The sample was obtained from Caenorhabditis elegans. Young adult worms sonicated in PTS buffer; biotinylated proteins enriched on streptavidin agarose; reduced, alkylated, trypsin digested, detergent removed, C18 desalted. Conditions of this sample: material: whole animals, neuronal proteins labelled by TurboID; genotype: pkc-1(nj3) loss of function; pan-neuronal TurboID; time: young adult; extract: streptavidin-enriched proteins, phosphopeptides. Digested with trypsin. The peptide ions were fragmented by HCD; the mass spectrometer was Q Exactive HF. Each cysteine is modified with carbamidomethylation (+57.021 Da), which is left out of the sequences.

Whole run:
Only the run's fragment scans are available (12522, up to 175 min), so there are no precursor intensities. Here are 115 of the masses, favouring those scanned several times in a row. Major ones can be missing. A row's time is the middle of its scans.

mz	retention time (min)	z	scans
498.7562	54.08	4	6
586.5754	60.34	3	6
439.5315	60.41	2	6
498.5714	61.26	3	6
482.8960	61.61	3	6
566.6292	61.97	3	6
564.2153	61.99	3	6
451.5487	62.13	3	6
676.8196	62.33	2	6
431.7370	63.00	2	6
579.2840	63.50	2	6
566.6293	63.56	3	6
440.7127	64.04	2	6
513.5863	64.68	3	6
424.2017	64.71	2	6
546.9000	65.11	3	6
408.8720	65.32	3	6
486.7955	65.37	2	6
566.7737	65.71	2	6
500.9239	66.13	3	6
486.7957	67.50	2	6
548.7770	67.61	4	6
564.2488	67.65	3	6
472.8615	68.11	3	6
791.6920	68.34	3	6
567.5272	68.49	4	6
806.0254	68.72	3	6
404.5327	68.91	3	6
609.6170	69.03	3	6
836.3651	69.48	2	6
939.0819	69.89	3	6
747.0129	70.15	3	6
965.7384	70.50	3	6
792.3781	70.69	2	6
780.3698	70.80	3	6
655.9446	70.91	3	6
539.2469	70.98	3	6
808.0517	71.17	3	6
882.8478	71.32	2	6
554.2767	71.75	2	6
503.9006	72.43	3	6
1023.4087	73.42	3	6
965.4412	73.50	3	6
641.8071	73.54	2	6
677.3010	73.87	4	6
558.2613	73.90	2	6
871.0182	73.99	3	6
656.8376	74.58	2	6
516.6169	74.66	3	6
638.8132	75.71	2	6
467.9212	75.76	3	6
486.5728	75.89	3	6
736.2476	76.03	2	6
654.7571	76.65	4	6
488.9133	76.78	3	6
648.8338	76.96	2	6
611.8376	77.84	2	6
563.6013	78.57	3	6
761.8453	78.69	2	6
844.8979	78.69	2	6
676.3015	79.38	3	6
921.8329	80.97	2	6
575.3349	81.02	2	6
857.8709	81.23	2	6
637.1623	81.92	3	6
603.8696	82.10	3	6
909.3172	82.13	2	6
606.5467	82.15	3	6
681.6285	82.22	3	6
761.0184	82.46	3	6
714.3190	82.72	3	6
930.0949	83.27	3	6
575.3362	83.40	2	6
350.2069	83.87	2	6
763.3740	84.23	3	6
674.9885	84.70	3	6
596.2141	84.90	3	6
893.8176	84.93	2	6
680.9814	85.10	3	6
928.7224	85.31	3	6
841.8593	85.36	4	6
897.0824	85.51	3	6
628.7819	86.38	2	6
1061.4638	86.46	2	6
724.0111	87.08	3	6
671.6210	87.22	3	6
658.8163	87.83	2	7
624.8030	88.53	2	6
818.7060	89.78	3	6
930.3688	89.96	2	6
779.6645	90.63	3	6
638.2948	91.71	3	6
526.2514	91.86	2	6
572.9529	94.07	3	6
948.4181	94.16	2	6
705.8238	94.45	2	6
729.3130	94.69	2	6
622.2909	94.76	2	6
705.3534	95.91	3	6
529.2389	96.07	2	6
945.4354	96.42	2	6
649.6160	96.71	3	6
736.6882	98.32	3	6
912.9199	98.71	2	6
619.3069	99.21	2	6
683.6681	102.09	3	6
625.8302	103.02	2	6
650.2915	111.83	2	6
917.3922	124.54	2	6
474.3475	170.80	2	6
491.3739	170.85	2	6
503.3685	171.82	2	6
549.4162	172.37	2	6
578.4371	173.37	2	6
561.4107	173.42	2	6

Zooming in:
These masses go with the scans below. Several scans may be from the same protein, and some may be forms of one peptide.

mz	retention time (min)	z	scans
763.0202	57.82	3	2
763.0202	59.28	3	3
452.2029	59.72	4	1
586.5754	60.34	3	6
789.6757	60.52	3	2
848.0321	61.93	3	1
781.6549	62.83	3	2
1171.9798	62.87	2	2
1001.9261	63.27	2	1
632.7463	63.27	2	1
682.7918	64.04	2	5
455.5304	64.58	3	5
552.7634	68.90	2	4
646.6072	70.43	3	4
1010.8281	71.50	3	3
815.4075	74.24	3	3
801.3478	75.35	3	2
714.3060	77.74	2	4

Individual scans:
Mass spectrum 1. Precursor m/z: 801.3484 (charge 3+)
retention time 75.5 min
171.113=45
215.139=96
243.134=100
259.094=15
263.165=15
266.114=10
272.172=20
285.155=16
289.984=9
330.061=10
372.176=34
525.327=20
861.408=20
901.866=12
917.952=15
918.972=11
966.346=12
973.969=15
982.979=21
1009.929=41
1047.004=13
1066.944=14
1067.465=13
What each peak is:
272.17  y2 +PR
525.33  y4 +PR
263.17  y4^2+
901.87  y14^2+
243.13  b2 +IE
372.18  b3 +E
215.14  a2
259.09  internal EE
Putative IDs:
1. IEELDENS[Phospho]DTDLQKS[Phospho]PRPR, probability 65%
2. IEELDENSDT[Phospho]DLQKS[Phospho]PRPR, probability 20%
Protein: Uncharacterized protein T19C3.4 (T19C3.4, Q10010)

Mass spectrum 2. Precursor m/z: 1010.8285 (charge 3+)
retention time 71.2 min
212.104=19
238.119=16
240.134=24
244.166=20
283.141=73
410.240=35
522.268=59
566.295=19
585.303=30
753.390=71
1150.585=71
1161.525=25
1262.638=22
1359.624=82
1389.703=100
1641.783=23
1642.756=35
What each peak is:
244.17  y2 +PK
1161.53  y10
1359.62  y12 +PT
1641.78  y15 +PNA
585.30  b6
753.39  b8 +PA
1150.59  b13
1389.70  b16 +PAA
410.24  y4-98
212.10  internal PN
240.13  internal AAP
283.14  internal APN
522.27  internal PAAPNA
Putative IDs:
1. KAQDAAPAPASAAPAAPNAPTPTAQQQPS[Phospho]PK, probability 90%
Protein: Ribosome-binding protein 1 (tcc-1, Q9GRZ9)

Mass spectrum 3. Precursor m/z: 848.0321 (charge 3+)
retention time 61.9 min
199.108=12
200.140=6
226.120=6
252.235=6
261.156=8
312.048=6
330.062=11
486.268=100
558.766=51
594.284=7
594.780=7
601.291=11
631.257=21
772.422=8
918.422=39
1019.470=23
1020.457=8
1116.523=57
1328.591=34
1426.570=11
What each peak is:
261.16  y2 +NK
486.27  y4 +PQ
601.29  y5 +D
918.42  y8 +STE
1019.47  y9 +T
1116.52  y10 +P
558.77  y10^2+
594.28  y11^2+ +A
200.14  b2 +AK
772.42  b8
1426.57  b14
1328.59  b14-98
199.11  internal PT
226.12  internal PQ
631.26  internal PTSTED
594.78  y11^2+ M+1
Putative IDs:
1. AKVATTAEDS[Phospho]DGEAPTSTEDPQNK, probability 75%
2. AKVAT[Phospho]TAEDSDGEAPTSTEDPQNK, probability 5%
3. AKVATT[Phospho]AEDSDGEAPTSTEDPQNK, probability 5%
Protein: Small-subunit processome (CELE_F27C1.6, P91280)

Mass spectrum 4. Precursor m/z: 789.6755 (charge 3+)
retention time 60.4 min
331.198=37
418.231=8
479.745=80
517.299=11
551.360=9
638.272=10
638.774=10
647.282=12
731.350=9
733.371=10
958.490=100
What each peak is:
331.20  y3 +PSK
418.23  y4 +S
517.30  y5 +V
733.37  y7 +SE
958.49  y9 +PQ
479.75  y9^2+
Putative IDs:
1. KRTESEAS[Phospho]GTTT[Phospho]PQSEVSPSK, probability 15%
2. KRTES[Phospho]EASGTTT[Phospho]PQSEVSPSK, probability 15%
3. KRTESEASGT[Phospho]TT[Phospho]PQSEVSPSK, probability 10%
4. KRT[Phospho]ESEASGTTT[Phospho]PQSEVSPSK, probability 5%
Protein: SAP domain-containing protein (acin-1, P91156), if the peptide is right

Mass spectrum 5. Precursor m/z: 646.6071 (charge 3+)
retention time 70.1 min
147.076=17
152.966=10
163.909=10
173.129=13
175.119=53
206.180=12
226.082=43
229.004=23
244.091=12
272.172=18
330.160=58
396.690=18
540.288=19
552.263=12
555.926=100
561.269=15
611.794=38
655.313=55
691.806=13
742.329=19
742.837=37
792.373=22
What each peak is:
175.12  y1 +R
540.29  y4 +IHD
655.31  y5 +D
792.37  y6 +H
396.69  y6^2+
561.27  y9^2+ +ETV
611.79  y10^2+ +T
691.81  y11^2+ +C
742.33  y12^2+ +T
552.26  y9-18^2+
244.09  b3-98
Putative IDs:
1. SS[Phospho]SLTCTETVHDIHDR, probability 35%
2. S[Phospho]SSLTCTETVHDIHDR, probability 35%
3. SSS[Phospho]LTCTETVHDIHDR, probability 30%
Protein: Protein phosphatase 1 regulatory subunit 37 homolog (F28C1.3, Q19857)

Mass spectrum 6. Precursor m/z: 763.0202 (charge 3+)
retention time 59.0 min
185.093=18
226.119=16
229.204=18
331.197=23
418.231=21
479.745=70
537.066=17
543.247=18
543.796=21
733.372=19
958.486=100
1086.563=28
What each peak is:
331.20  y3 +PSK
418.23  y4 +S
733.37  y7 +SEV
958.49  y9 +PQ
479.75  y9^2+
185.09  internal SP
226.12  internal PQ
Putative IDs:
1. KRTESEAS[Phospho]GTTTPQSEVSPSK, probability 15%
2. KRTES[Phospho]EASGTTTPQSEVSPSK, probability 15%
3. KRTESEASGTTT[Phospho]PQSEVSPSK, probability 10%
4. KRTESEASGT[Phospho]TTPQSEVSPSK, probability 10%
Protein: SAP domain-containing protein (acin-1, P91156), if the peptide is right

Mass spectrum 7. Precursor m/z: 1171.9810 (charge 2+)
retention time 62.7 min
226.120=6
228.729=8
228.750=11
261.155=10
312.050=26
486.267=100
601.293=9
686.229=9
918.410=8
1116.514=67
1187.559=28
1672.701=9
What each peak is:
261.16  y2 +NK
486.27  y4 +PQ
601.29  y5 +D
918.41  y8 +STE
1116.51  y10 +PT
1187.56  y11 +A
1672.70  y16-98
226.12  internal PQ
Putative IDs:
1. VATTAEDS[Phospho]DGEAPTSTEDPQNK, probability 65%
2. VATT[Phospho]AEDSDGEAPTSTEDPQNK, probability 10%
3. VAT[Phospho]TAEDSDGEAPTSTEDPQNK, probability 10%
Protein: Small-subunit processome (CELE_F27C1.6, P91280)

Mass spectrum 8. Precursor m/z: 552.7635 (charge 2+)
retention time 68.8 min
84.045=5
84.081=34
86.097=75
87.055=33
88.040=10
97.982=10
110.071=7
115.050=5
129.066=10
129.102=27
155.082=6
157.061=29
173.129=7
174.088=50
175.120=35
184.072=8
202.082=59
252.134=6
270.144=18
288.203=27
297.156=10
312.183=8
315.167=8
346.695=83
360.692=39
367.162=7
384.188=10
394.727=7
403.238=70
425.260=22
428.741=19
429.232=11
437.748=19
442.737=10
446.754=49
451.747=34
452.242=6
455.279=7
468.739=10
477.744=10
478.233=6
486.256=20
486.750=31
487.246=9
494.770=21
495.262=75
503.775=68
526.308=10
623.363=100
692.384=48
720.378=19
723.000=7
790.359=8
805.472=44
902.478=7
What each peak is:
175.12  y1 +R
288.20  y2 +L
425.26  y3 +H
526.31  y4 +T
623.36  y5 +P
312.18  y5^2+
790.36  y6 +S[Phospho]
202.08  b2 +NS
315.17  b3 +L
692.38  y6-98
346.70  y6-98^2+
805.47  y7-98
403.24  y7-98^2+
446.75  y8-98^2+
184.07  b2-18
297.16  b3-18
384.19  b4-98
87.06  a1
174.09  a2
503.78  precursor-98^2+
86.10  imm. L/I
110.07  imm. H
Putative IDs:
1. NSLS[Phospho]PTHLR, probability 99%
Protein: Regulator of G-protein signaling rgs-6 (rgs-6, Q18563)

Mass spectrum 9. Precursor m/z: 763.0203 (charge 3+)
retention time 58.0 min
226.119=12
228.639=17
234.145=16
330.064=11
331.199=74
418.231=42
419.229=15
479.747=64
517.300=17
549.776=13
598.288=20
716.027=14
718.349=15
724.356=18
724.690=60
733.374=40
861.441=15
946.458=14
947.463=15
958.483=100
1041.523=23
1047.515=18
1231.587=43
What each peak is:
234.15  y2 +SK
331.20  y3 +P
418.23  y4 +S
517.30  y5 +V
733.37  y7 +SE
861.44  y8 +Q
958.48  y9 +P
479.75  y9^2+
946.46  b9
1047.52  b10 +T
1041.52  y10-98
1231.59  b12-98
226.12  internal PQ
947.46  b9 M+1
Putative IDs:
1. KRTESEASGTTT[Phospho]PQSEVSPSK, probability 65%
2. KRTESEASGTT[Phospho]TPQSEVSPSK, probability 15%
3. KRTESEASGT[Phospho]TTPQSEVSPSK, probability 10%
4. KRTESEAS[Phospho]GTTTPQSEVSPSK, probability 5%
Protein: SAP domain-containing protein (acin-1, P91156)

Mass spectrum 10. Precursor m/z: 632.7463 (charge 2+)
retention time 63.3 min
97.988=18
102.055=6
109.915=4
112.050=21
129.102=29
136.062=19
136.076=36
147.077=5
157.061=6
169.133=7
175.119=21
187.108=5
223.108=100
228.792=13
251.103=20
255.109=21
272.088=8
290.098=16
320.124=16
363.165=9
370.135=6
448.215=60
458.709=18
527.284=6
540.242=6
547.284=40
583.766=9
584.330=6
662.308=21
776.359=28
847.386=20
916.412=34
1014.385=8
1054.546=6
What each peak is:
175.12  y1 +R
448.22  y4 +GSE
547.28  y5 +V
662.31  y6 +D
776.36  y7 +N
847.39  y8 +A
1014.39  y9 +S[Phospho]
251.10  b2 +SY
916.41  y9-98
458.71  y9-98^2+
540.24  y10-98^2+
320.12  b3-98
223.11  a2
583.77  precursor-98^2+
102.06  imm. E
136.08  imm. Y
Putative IDs:
1. SYS[Phospho]ANDVGSER, probability 99%
Protein: Uncharacterized protein T19C3.4 (T19C3.4, Q10010)

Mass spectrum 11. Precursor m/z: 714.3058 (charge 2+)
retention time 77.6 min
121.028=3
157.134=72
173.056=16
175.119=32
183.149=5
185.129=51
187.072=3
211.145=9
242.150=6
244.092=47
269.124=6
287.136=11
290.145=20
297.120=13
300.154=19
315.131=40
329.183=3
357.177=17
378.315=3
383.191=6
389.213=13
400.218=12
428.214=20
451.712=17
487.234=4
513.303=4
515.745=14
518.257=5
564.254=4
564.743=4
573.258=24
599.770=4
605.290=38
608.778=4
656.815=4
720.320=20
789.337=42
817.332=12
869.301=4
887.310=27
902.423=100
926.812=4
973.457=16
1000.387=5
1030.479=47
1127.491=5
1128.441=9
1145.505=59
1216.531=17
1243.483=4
What each peak is:
175.12  y1 +R
290.15  y2 +D
389.21  y3 +V
518.26  y4 +E
605.29  y5 +S
720.32  y6 +D
887.31  y7 +S[Phospho]
1000.39  y8 +L
1128.44  y10 +GA
1243.48  y11 +D
185.13  b2 +IA
300.15  b3 +D
357.18  b4 +G
428.21  b5 +A
789.34  y7-98
869.30  y7-18
902.42  y8-98
451.71  y8-98^2+
973.46  y9-98
487.23  y9-98^2+
1030.48  y10-98
515.75  y10-98^2+
1145.51  y11-98
573.26  y11-98^2+
1216.53  y12-98
608.78  y12-98^2+
157.13  a2
329.18  a4
400.22  a5
173.06  internal DG
187.07  internal AD
242.15  internal GAL
244.09  internal ADG
315.13  internal ADGA
Putative IDs:
1. IADGALS[Phospho]DSEVDR, probability 99%
Protein: LNS2/PITP domain-containing protein (lpin-1, Q9XXT5)

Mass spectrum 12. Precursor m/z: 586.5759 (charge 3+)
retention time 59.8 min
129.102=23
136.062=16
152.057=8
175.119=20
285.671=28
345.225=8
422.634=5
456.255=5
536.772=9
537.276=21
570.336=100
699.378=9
What each peak is:
175.12  y1 +R
345.23  y3 +GI
570.34  y5 +PQ
285.67  y5^2+
699.38  y6 +E
422.63  b8^2+
456.26  y4-17
Putative IDs:
1. M[Oxidation]GKS[Phospho]GDDGSQEPQGIR, probability 55%
2. M[Oxidation]GKSGDDGS[Phospho]QEPQGIR, probability 35%
Protein: Regulator of G-protein signaling rgs-6 (rgs-6, Q18563)

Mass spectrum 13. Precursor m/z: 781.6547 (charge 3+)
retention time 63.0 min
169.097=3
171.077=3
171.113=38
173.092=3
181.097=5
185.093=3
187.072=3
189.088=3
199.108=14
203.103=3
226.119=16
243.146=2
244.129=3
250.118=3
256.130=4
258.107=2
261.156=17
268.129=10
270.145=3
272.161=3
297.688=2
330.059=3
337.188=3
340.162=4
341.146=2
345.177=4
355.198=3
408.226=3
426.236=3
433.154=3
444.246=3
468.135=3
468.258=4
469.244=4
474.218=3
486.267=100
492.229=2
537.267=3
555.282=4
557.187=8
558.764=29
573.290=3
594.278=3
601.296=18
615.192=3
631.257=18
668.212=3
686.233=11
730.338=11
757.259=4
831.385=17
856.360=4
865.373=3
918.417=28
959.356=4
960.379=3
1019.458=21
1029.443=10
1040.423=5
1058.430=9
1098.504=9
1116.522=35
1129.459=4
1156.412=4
What each peak is:
261.16  y2 +NK
486.27  y4 +PQ
601.30  y5 +D
730.34  y6 +E
831.39  y7 +T
918.42  y8 +S
1019.46  y9 +T
1116.52  y10 +P
558.76  y10^2+
594.28  y11^2+ +A
171.11  b2 +VA
272.16  b3 +T
444.25  b5 +TA
573.29  b6 +E
1156.41  b11
243.15  y2-18
244.13  y2-17
468.26  y4-18
469.24  y4-17
1098.50  y10-18
355.20  b4-18
426.24  b5-18
555.28  b6-18
1058.43  b11-98
1129.46  b12-98
169.10  internal AP
171.08  internal TS-18
173.09  internal AT
181.10  internal PT-18
185.09  internal TT-18
187.07  internal GE
189.09  internal TS
199.11  internal PT
203.10  internal TT
226.12  internal PQ
258.11  internal GEA
270.15  internal APT
340.16  internal PQN
341.15  internal DPQ
345.18  internal ATTA
631.26  internal PTSTED
Putative IDs:
1. VATTAEDS[Phospho]DGEAPTSTEDPQNK, probability 98%
Protein: Small-subunit processome (CELE_F27C1.6, P91280)

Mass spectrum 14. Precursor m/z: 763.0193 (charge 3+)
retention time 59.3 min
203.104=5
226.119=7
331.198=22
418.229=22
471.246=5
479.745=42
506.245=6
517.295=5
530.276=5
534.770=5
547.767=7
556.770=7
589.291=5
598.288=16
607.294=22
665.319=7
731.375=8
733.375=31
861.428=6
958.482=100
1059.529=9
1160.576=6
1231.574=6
What each peak is:
331.20  y3 +PSK
418.23  y4 +S
517.30  y5 +V
733.38  y7 +SE
861.43  y8 +Q
958.48  y9 +P
479.75  y9^2+
1059.53  y10 +T
530.28  y10^2+
1160.58  y11 +T
731.38  b6
1231.57  b12-98
203.10  internal TT
226.12  internal PQ
Putative IDs:
1. KRTESEAS[Phospho]GTTTPQSEVSPSK, probability 40%
2. KRTES[Phospho]EASGTTTPQSEVSPSK, probability 20%
3. KRTESEASGT[Phospho]TTPQSEVSPSK, probability 15%
4. KRT[Phospho]ESEASGTTTPQSEVSPSK, probability 10%
Protein: SAP domain-containing protein (acin-1, P91156)

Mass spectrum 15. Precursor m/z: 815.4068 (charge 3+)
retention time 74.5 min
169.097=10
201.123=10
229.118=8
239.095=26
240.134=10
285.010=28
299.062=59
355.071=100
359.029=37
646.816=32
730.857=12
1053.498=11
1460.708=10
What each peak is:
1053.50  y9
646.82  y12^2+ +PAA
1460.71  y14 +PA
730.86  y14^2+
229.12  b2 +VE
201.12  a2
240.13  internal APA
Putative IDs:
1. VESTQASAPIPAPAAPTTQKSS[Phospho]PK, probability 40%
2. VESTQASAPIPAPAAPTTQKS[Phospho]SPK, probability 10%
3. VESTQASAPIPAPAAPTT[Phospho]QKSSPK, probability 5%
Protein: Ribosome-binding protein 1 (tcc-1, Q9GRZ9), if the peptide is right

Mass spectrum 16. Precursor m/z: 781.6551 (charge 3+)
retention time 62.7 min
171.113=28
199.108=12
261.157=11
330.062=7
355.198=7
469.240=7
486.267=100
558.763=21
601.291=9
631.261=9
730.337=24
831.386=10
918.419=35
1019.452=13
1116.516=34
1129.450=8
What each peak is:
261.16  y2 +NK
486.27  y4 +PQ
601.29  y5 +D
730.34  y6 +E
831.39  y7 +T
918.42  y8 +S
1019.45  y9 +T
1116.52  y10 +P
558.76  y10^2+
171.11  b2 +VA
469.24  y4-17
355.20  b4-18
1129.45  b12-98
199.11  internal PT
631.26  internal PTSTED
Putative IDs:
1. VATTAEDS[Phospho]DGEAPTSTEDPQNK, probability 45%
2. VAT[Phospho]TAEDSDGEAPTSTEDPQNK, probability 25%
3. VATT[Phospho]AEDSDGEAPTSTEDPQNK, probability 20%
Protein: Small-subunit processome (CELE_F27C1.6, P91280)

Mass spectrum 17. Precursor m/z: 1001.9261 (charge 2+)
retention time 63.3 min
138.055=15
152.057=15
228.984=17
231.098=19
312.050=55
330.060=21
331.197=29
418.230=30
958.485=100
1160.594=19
What each peak is:
331.20  y3 +PSK
418.23  y4 +S
958.49  y9
231.10  b2 +TE
Putative IDs:
1. TESEAS[Phospho]GTTTPQSEVSPSK, probability 35%
2. TES[Phospho]EASGTTTPQSEVSPSK, probability 25%
3. TESEASGTTT[Phospho]PQSEVSPSK, probability 15%
4. TESEASGT[Phospho]TTPQSEVSPSK, probability 10%
Protein: SAP domain-containing protein (acin-1, P91156)

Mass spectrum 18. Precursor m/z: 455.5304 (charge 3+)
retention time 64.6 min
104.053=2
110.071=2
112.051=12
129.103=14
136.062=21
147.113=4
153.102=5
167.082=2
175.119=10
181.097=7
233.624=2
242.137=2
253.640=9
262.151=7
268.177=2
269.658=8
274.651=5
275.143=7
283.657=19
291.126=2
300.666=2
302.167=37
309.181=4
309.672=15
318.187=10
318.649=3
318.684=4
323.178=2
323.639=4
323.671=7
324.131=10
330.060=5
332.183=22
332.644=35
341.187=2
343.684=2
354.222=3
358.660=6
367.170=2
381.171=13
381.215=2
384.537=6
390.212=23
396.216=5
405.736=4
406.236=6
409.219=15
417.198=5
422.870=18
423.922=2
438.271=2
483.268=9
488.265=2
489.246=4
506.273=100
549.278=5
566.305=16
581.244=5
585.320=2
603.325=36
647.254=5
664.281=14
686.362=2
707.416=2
What each peak is:
175.12  y1 +R
262.15  y2 +S
409.22  y3 +F
506.27  y4 +P
253.64  y4^2+
603.33  y5 +P
302.17  y5^2+
581.24  b4
291.13  b4^2+
488.27  y4-18
489.25  y4-17
585.32  y5-18
686.36  y6-98
343.68  y6-98^2+
268.18  b2-17
354.22  b3-98
483.27  b4-98
242.14  b4-98^2+
664.28  b5-98
332.64  b5-98^2+
381.17  b6-98^2+
422.87  precursor-98^3+
Putative IDs:
1. KRS[Phospho]ET[Phospho]PPFSR, probability 99%
Protein: SAP domain-containing protein (acin-1, P91156)

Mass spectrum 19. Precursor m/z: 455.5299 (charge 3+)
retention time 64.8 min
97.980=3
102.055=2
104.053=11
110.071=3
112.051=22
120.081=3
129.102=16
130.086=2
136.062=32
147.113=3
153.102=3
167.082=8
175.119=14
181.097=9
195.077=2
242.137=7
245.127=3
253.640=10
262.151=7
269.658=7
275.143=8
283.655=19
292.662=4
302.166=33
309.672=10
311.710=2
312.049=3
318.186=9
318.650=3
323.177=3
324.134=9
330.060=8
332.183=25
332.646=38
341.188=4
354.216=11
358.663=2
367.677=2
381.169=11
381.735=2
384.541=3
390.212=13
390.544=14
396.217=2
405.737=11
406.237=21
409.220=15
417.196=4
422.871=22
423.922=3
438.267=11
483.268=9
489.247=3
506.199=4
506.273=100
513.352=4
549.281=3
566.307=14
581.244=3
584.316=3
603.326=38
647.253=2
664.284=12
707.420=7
Same precursor as scan 18 and at about the same time. Shared peaks include scan 18's b4, y1, y2, y3, y4, y4^2+, y5 and y5^2+.
What each peak is:
175.12  y1 +R
262.15  y2 +S
409.22  y3 +F
506.27  y4 +P
253.64  y4^2+
603.33  y5 +P
302.17  y5^2+
581.24  b4
245.13  y2-17
489.25  y4-17
483.27  b4-98
242.14  b4-98^2+
664.28  b5-98
332.65  b5-98^2+
381.17  b6-98^2+
422.87  precursor-98^3+
102.06  imm. E
120.08  imm. F
Putative IDs:
1. KRS[Phospho]ET[Phospho]PPFSR, probability 99%
Protein: SAP domain-containing protein (acin-1, P91156)

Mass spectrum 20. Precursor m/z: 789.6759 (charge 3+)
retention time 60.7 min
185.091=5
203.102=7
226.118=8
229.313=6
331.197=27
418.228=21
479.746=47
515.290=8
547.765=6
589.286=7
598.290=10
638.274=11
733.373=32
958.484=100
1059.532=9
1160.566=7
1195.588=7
What each peak is:
331.20  y3 +PSK
418.23  y4 +S
733.37  y7 +SEV
958.48  y9 +PQ
479.75  y9^2+
1059.53  y10 +T
515.29  b4
185.09  internal SP
203.10  internal TT
226.12  internal PQ
Putative IDs:
1. KRTES[Phospho]EAS[Phospho]GTTTPQSEVSPSK, probability 30%
2. KRTES[Phospho]EASGT[Phospho]TTPQSEVSPSK, probability 10%
3. KRTESEAS[Phospho]GT[Phospho]TTPQSEVSPSK, probability 10%
4. KRT[Phospho]ESEAS[Phospho]GTTTPQSEVSPSK, probability 5%
Protein: SAP domain-containing protein (acin-1, P91156), if the peptide is right

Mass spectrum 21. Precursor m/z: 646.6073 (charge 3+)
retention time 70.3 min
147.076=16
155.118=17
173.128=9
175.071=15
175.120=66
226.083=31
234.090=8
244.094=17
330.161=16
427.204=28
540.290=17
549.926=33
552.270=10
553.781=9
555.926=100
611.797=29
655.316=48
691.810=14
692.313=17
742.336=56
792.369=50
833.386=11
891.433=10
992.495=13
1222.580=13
What each peak is:
175.12  y1 +R
427.20  y3 +HD
540.29  y4 +I
655.32  y5 +D
792.37  y6 +H
891.43  y7 +V
992.50  y8 +T
1222.58  y10 +TE
611.80  y10^2+
691.81  y11^2+ +C
742.34  y12^2+ +T
175.07  b2 +SS
552.27  y9-18^2+
833.39  y14-98^2+
244.09  b3-98
147.08  a2
692.31  y11^2+ M+1
Putative IDs:
1. SSS[Phospho]LTCTETVHDIHDR, probability 98%
Protein: Protein phosphatase 1 regulatory subunit 37 homolog (F28C1.3, Q19857)

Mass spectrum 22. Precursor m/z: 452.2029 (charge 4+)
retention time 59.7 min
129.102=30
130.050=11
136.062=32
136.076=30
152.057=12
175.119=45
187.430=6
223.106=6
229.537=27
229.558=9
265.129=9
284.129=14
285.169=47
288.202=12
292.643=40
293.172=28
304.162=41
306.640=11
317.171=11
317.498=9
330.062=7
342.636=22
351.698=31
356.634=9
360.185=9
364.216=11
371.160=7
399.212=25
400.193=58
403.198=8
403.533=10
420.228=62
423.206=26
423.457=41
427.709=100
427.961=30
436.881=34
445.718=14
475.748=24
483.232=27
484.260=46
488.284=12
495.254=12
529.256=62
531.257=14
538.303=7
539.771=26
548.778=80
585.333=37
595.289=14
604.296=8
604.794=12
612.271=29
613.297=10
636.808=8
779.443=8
What each peak is:
175.12  y1 +R
304.16  y2 +E
351.70  y5^2+ +RLE
420.23  y6^2+ +H
484.26  y7^2+ +Q
548.78  y8^2+ +E
613.30  y9^2+ +E
285.17  b2 +RQ
400.19  b3 +D
475.75  y7-17^2+
539.77  y8-18^2+
604.30  y9-18^2+
483.23  b4-98
612.27  b5-98
306.64  b5-98^2+
371.16  b6-98^2+
427.71  precursor-98^4+
427.96  precursor-98^4+ M+1
Putative IDs:
1. RQDT[Phospho]EEQHRLEER, probability 99%
Protein: Transcellular chaperone signaling (X)cross tissue (txt-13, H2FLG7)

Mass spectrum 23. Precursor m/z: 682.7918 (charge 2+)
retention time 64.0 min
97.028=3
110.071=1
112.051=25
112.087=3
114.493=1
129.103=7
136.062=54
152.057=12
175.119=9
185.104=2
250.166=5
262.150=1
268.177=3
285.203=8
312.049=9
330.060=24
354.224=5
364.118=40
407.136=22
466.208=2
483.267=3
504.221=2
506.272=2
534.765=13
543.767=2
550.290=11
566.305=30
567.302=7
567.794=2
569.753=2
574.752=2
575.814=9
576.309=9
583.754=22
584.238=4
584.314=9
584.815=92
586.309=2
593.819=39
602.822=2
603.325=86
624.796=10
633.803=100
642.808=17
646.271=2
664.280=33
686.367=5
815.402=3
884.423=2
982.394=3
The same neutral mass as scan 18, in a different charge state. Shared peaks include that scan's y1, y2, y4 and y5.
What each peak is:
175.12  y1 +R
262.15  y2 +S
506.27  y4 +PF
603.33  y5 +P
285.20  b2 +KR
686.37  y6-98
815.40  y7-98
982.39  y8-98
569.75  y9-98^2+
268.18  b2-17
354.22  b3-98
483.27  b4-98
664.28  b5-98
633.80  precursor-98^2+
112.09  imm. R-17
Putative IDs:
1. KRS[Phospho]ET[Phospho]PPFSR, probability 99%
Protein: SAP domain-containing protein (acin-1, P91156)

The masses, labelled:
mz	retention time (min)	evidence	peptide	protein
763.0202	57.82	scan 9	KRTESEASGTTT[Phospho]PQSEVSPSK (site uncertain)	acin-1
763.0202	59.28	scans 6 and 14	KRTESEAS[Phospho]GTTTPQSEVSPSK (site uncertain)	acin-1
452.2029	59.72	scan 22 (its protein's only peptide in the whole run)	RQDT[Phospho]EEQHRLEER	txt-13 (rests on one peptide)
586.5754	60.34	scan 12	M[Oxidation]GKS[Phospho]GDDGSQEPQGIR (site uncertain)	rgs-6
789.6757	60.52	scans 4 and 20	KRTES[Phospho]EAS[Phospho]GTTTPQSEVSPSK (only a guess)	acin-1, if the peptide is right
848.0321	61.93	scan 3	AKVATTAEDS[Phospho]DGEAPTSTEDPQNK (site uncertain)	Small-subunit processome (P91280)
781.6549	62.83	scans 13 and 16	VATTAEDS[Phospho]DGEAPTSTEDPQNK	Small-subunit processome (P91280)
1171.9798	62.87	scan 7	VATTAEDS[Phospho]DGEAPTSTEDPQNK (site uncertain)	Small-subunit processome (P91280)
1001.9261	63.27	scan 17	TESEAS[Phospho]GTTTPQSEVSPSK (site uncertain)	acin-1
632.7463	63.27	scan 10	SYS[Phospho]ANDVGSER	T19C3.4
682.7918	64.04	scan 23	KRS[Phospho]ET[Phospho]PPFSR	acin-1
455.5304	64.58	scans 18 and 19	KRS[Phospho]ET[Phospho]PPFSR	acin-1
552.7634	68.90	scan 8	NSLS[Phospho]PTHLR	rgs-6
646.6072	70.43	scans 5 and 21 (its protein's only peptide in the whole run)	SSS[Phospho]LTCTETVHDIHDR	F28C1.3 (rests on one peptide)
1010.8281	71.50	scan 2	KAQDAAPAPASAAPAAPNAPTPTAQQQPS[Phospho]PK	tcc-1
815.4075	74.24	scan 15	VESTQASAPIPAPAAPTTQKSS[Phospho]PK (only a guess)	tcc-1, if the peptide is right
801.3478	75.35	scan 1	IEELDENS[Phospho]DTDLQKS[Phospho]PRPR (site uncertain)	T19C3.4
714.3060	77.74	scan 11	IADGALS[Phospho]DSEVDR	lpin-1

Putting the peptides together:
- Scans 1 and 10: 2 peptides of Uncharacterized protein T19C3.4 (T19C3.4, Q10010). These scans cover residues 151-161 and 173-191 of its 229 residues.
- Scans 3, 7, 13 and 16: 2 peptides of Small-subunit processome (CELE_F27C1.6, P91280). These scans cover residues 291-314 of its 647 residues.
- Scans 8 and 12: 2 peptides of Regulator of G-protein signaling rgs-6 (rgs-6, Q18563). These scans cover residues 230-238 and 614-629 of its 734 residues.
- Scans 9, 14, 17, 18, 19 and 23: 3 peptides of SAP domain-containing protein (acin-1, P91156). These scans cover residues 79-99 and 466-475 of its 580 residues. Scans 4, 6 and 20 may belong here too.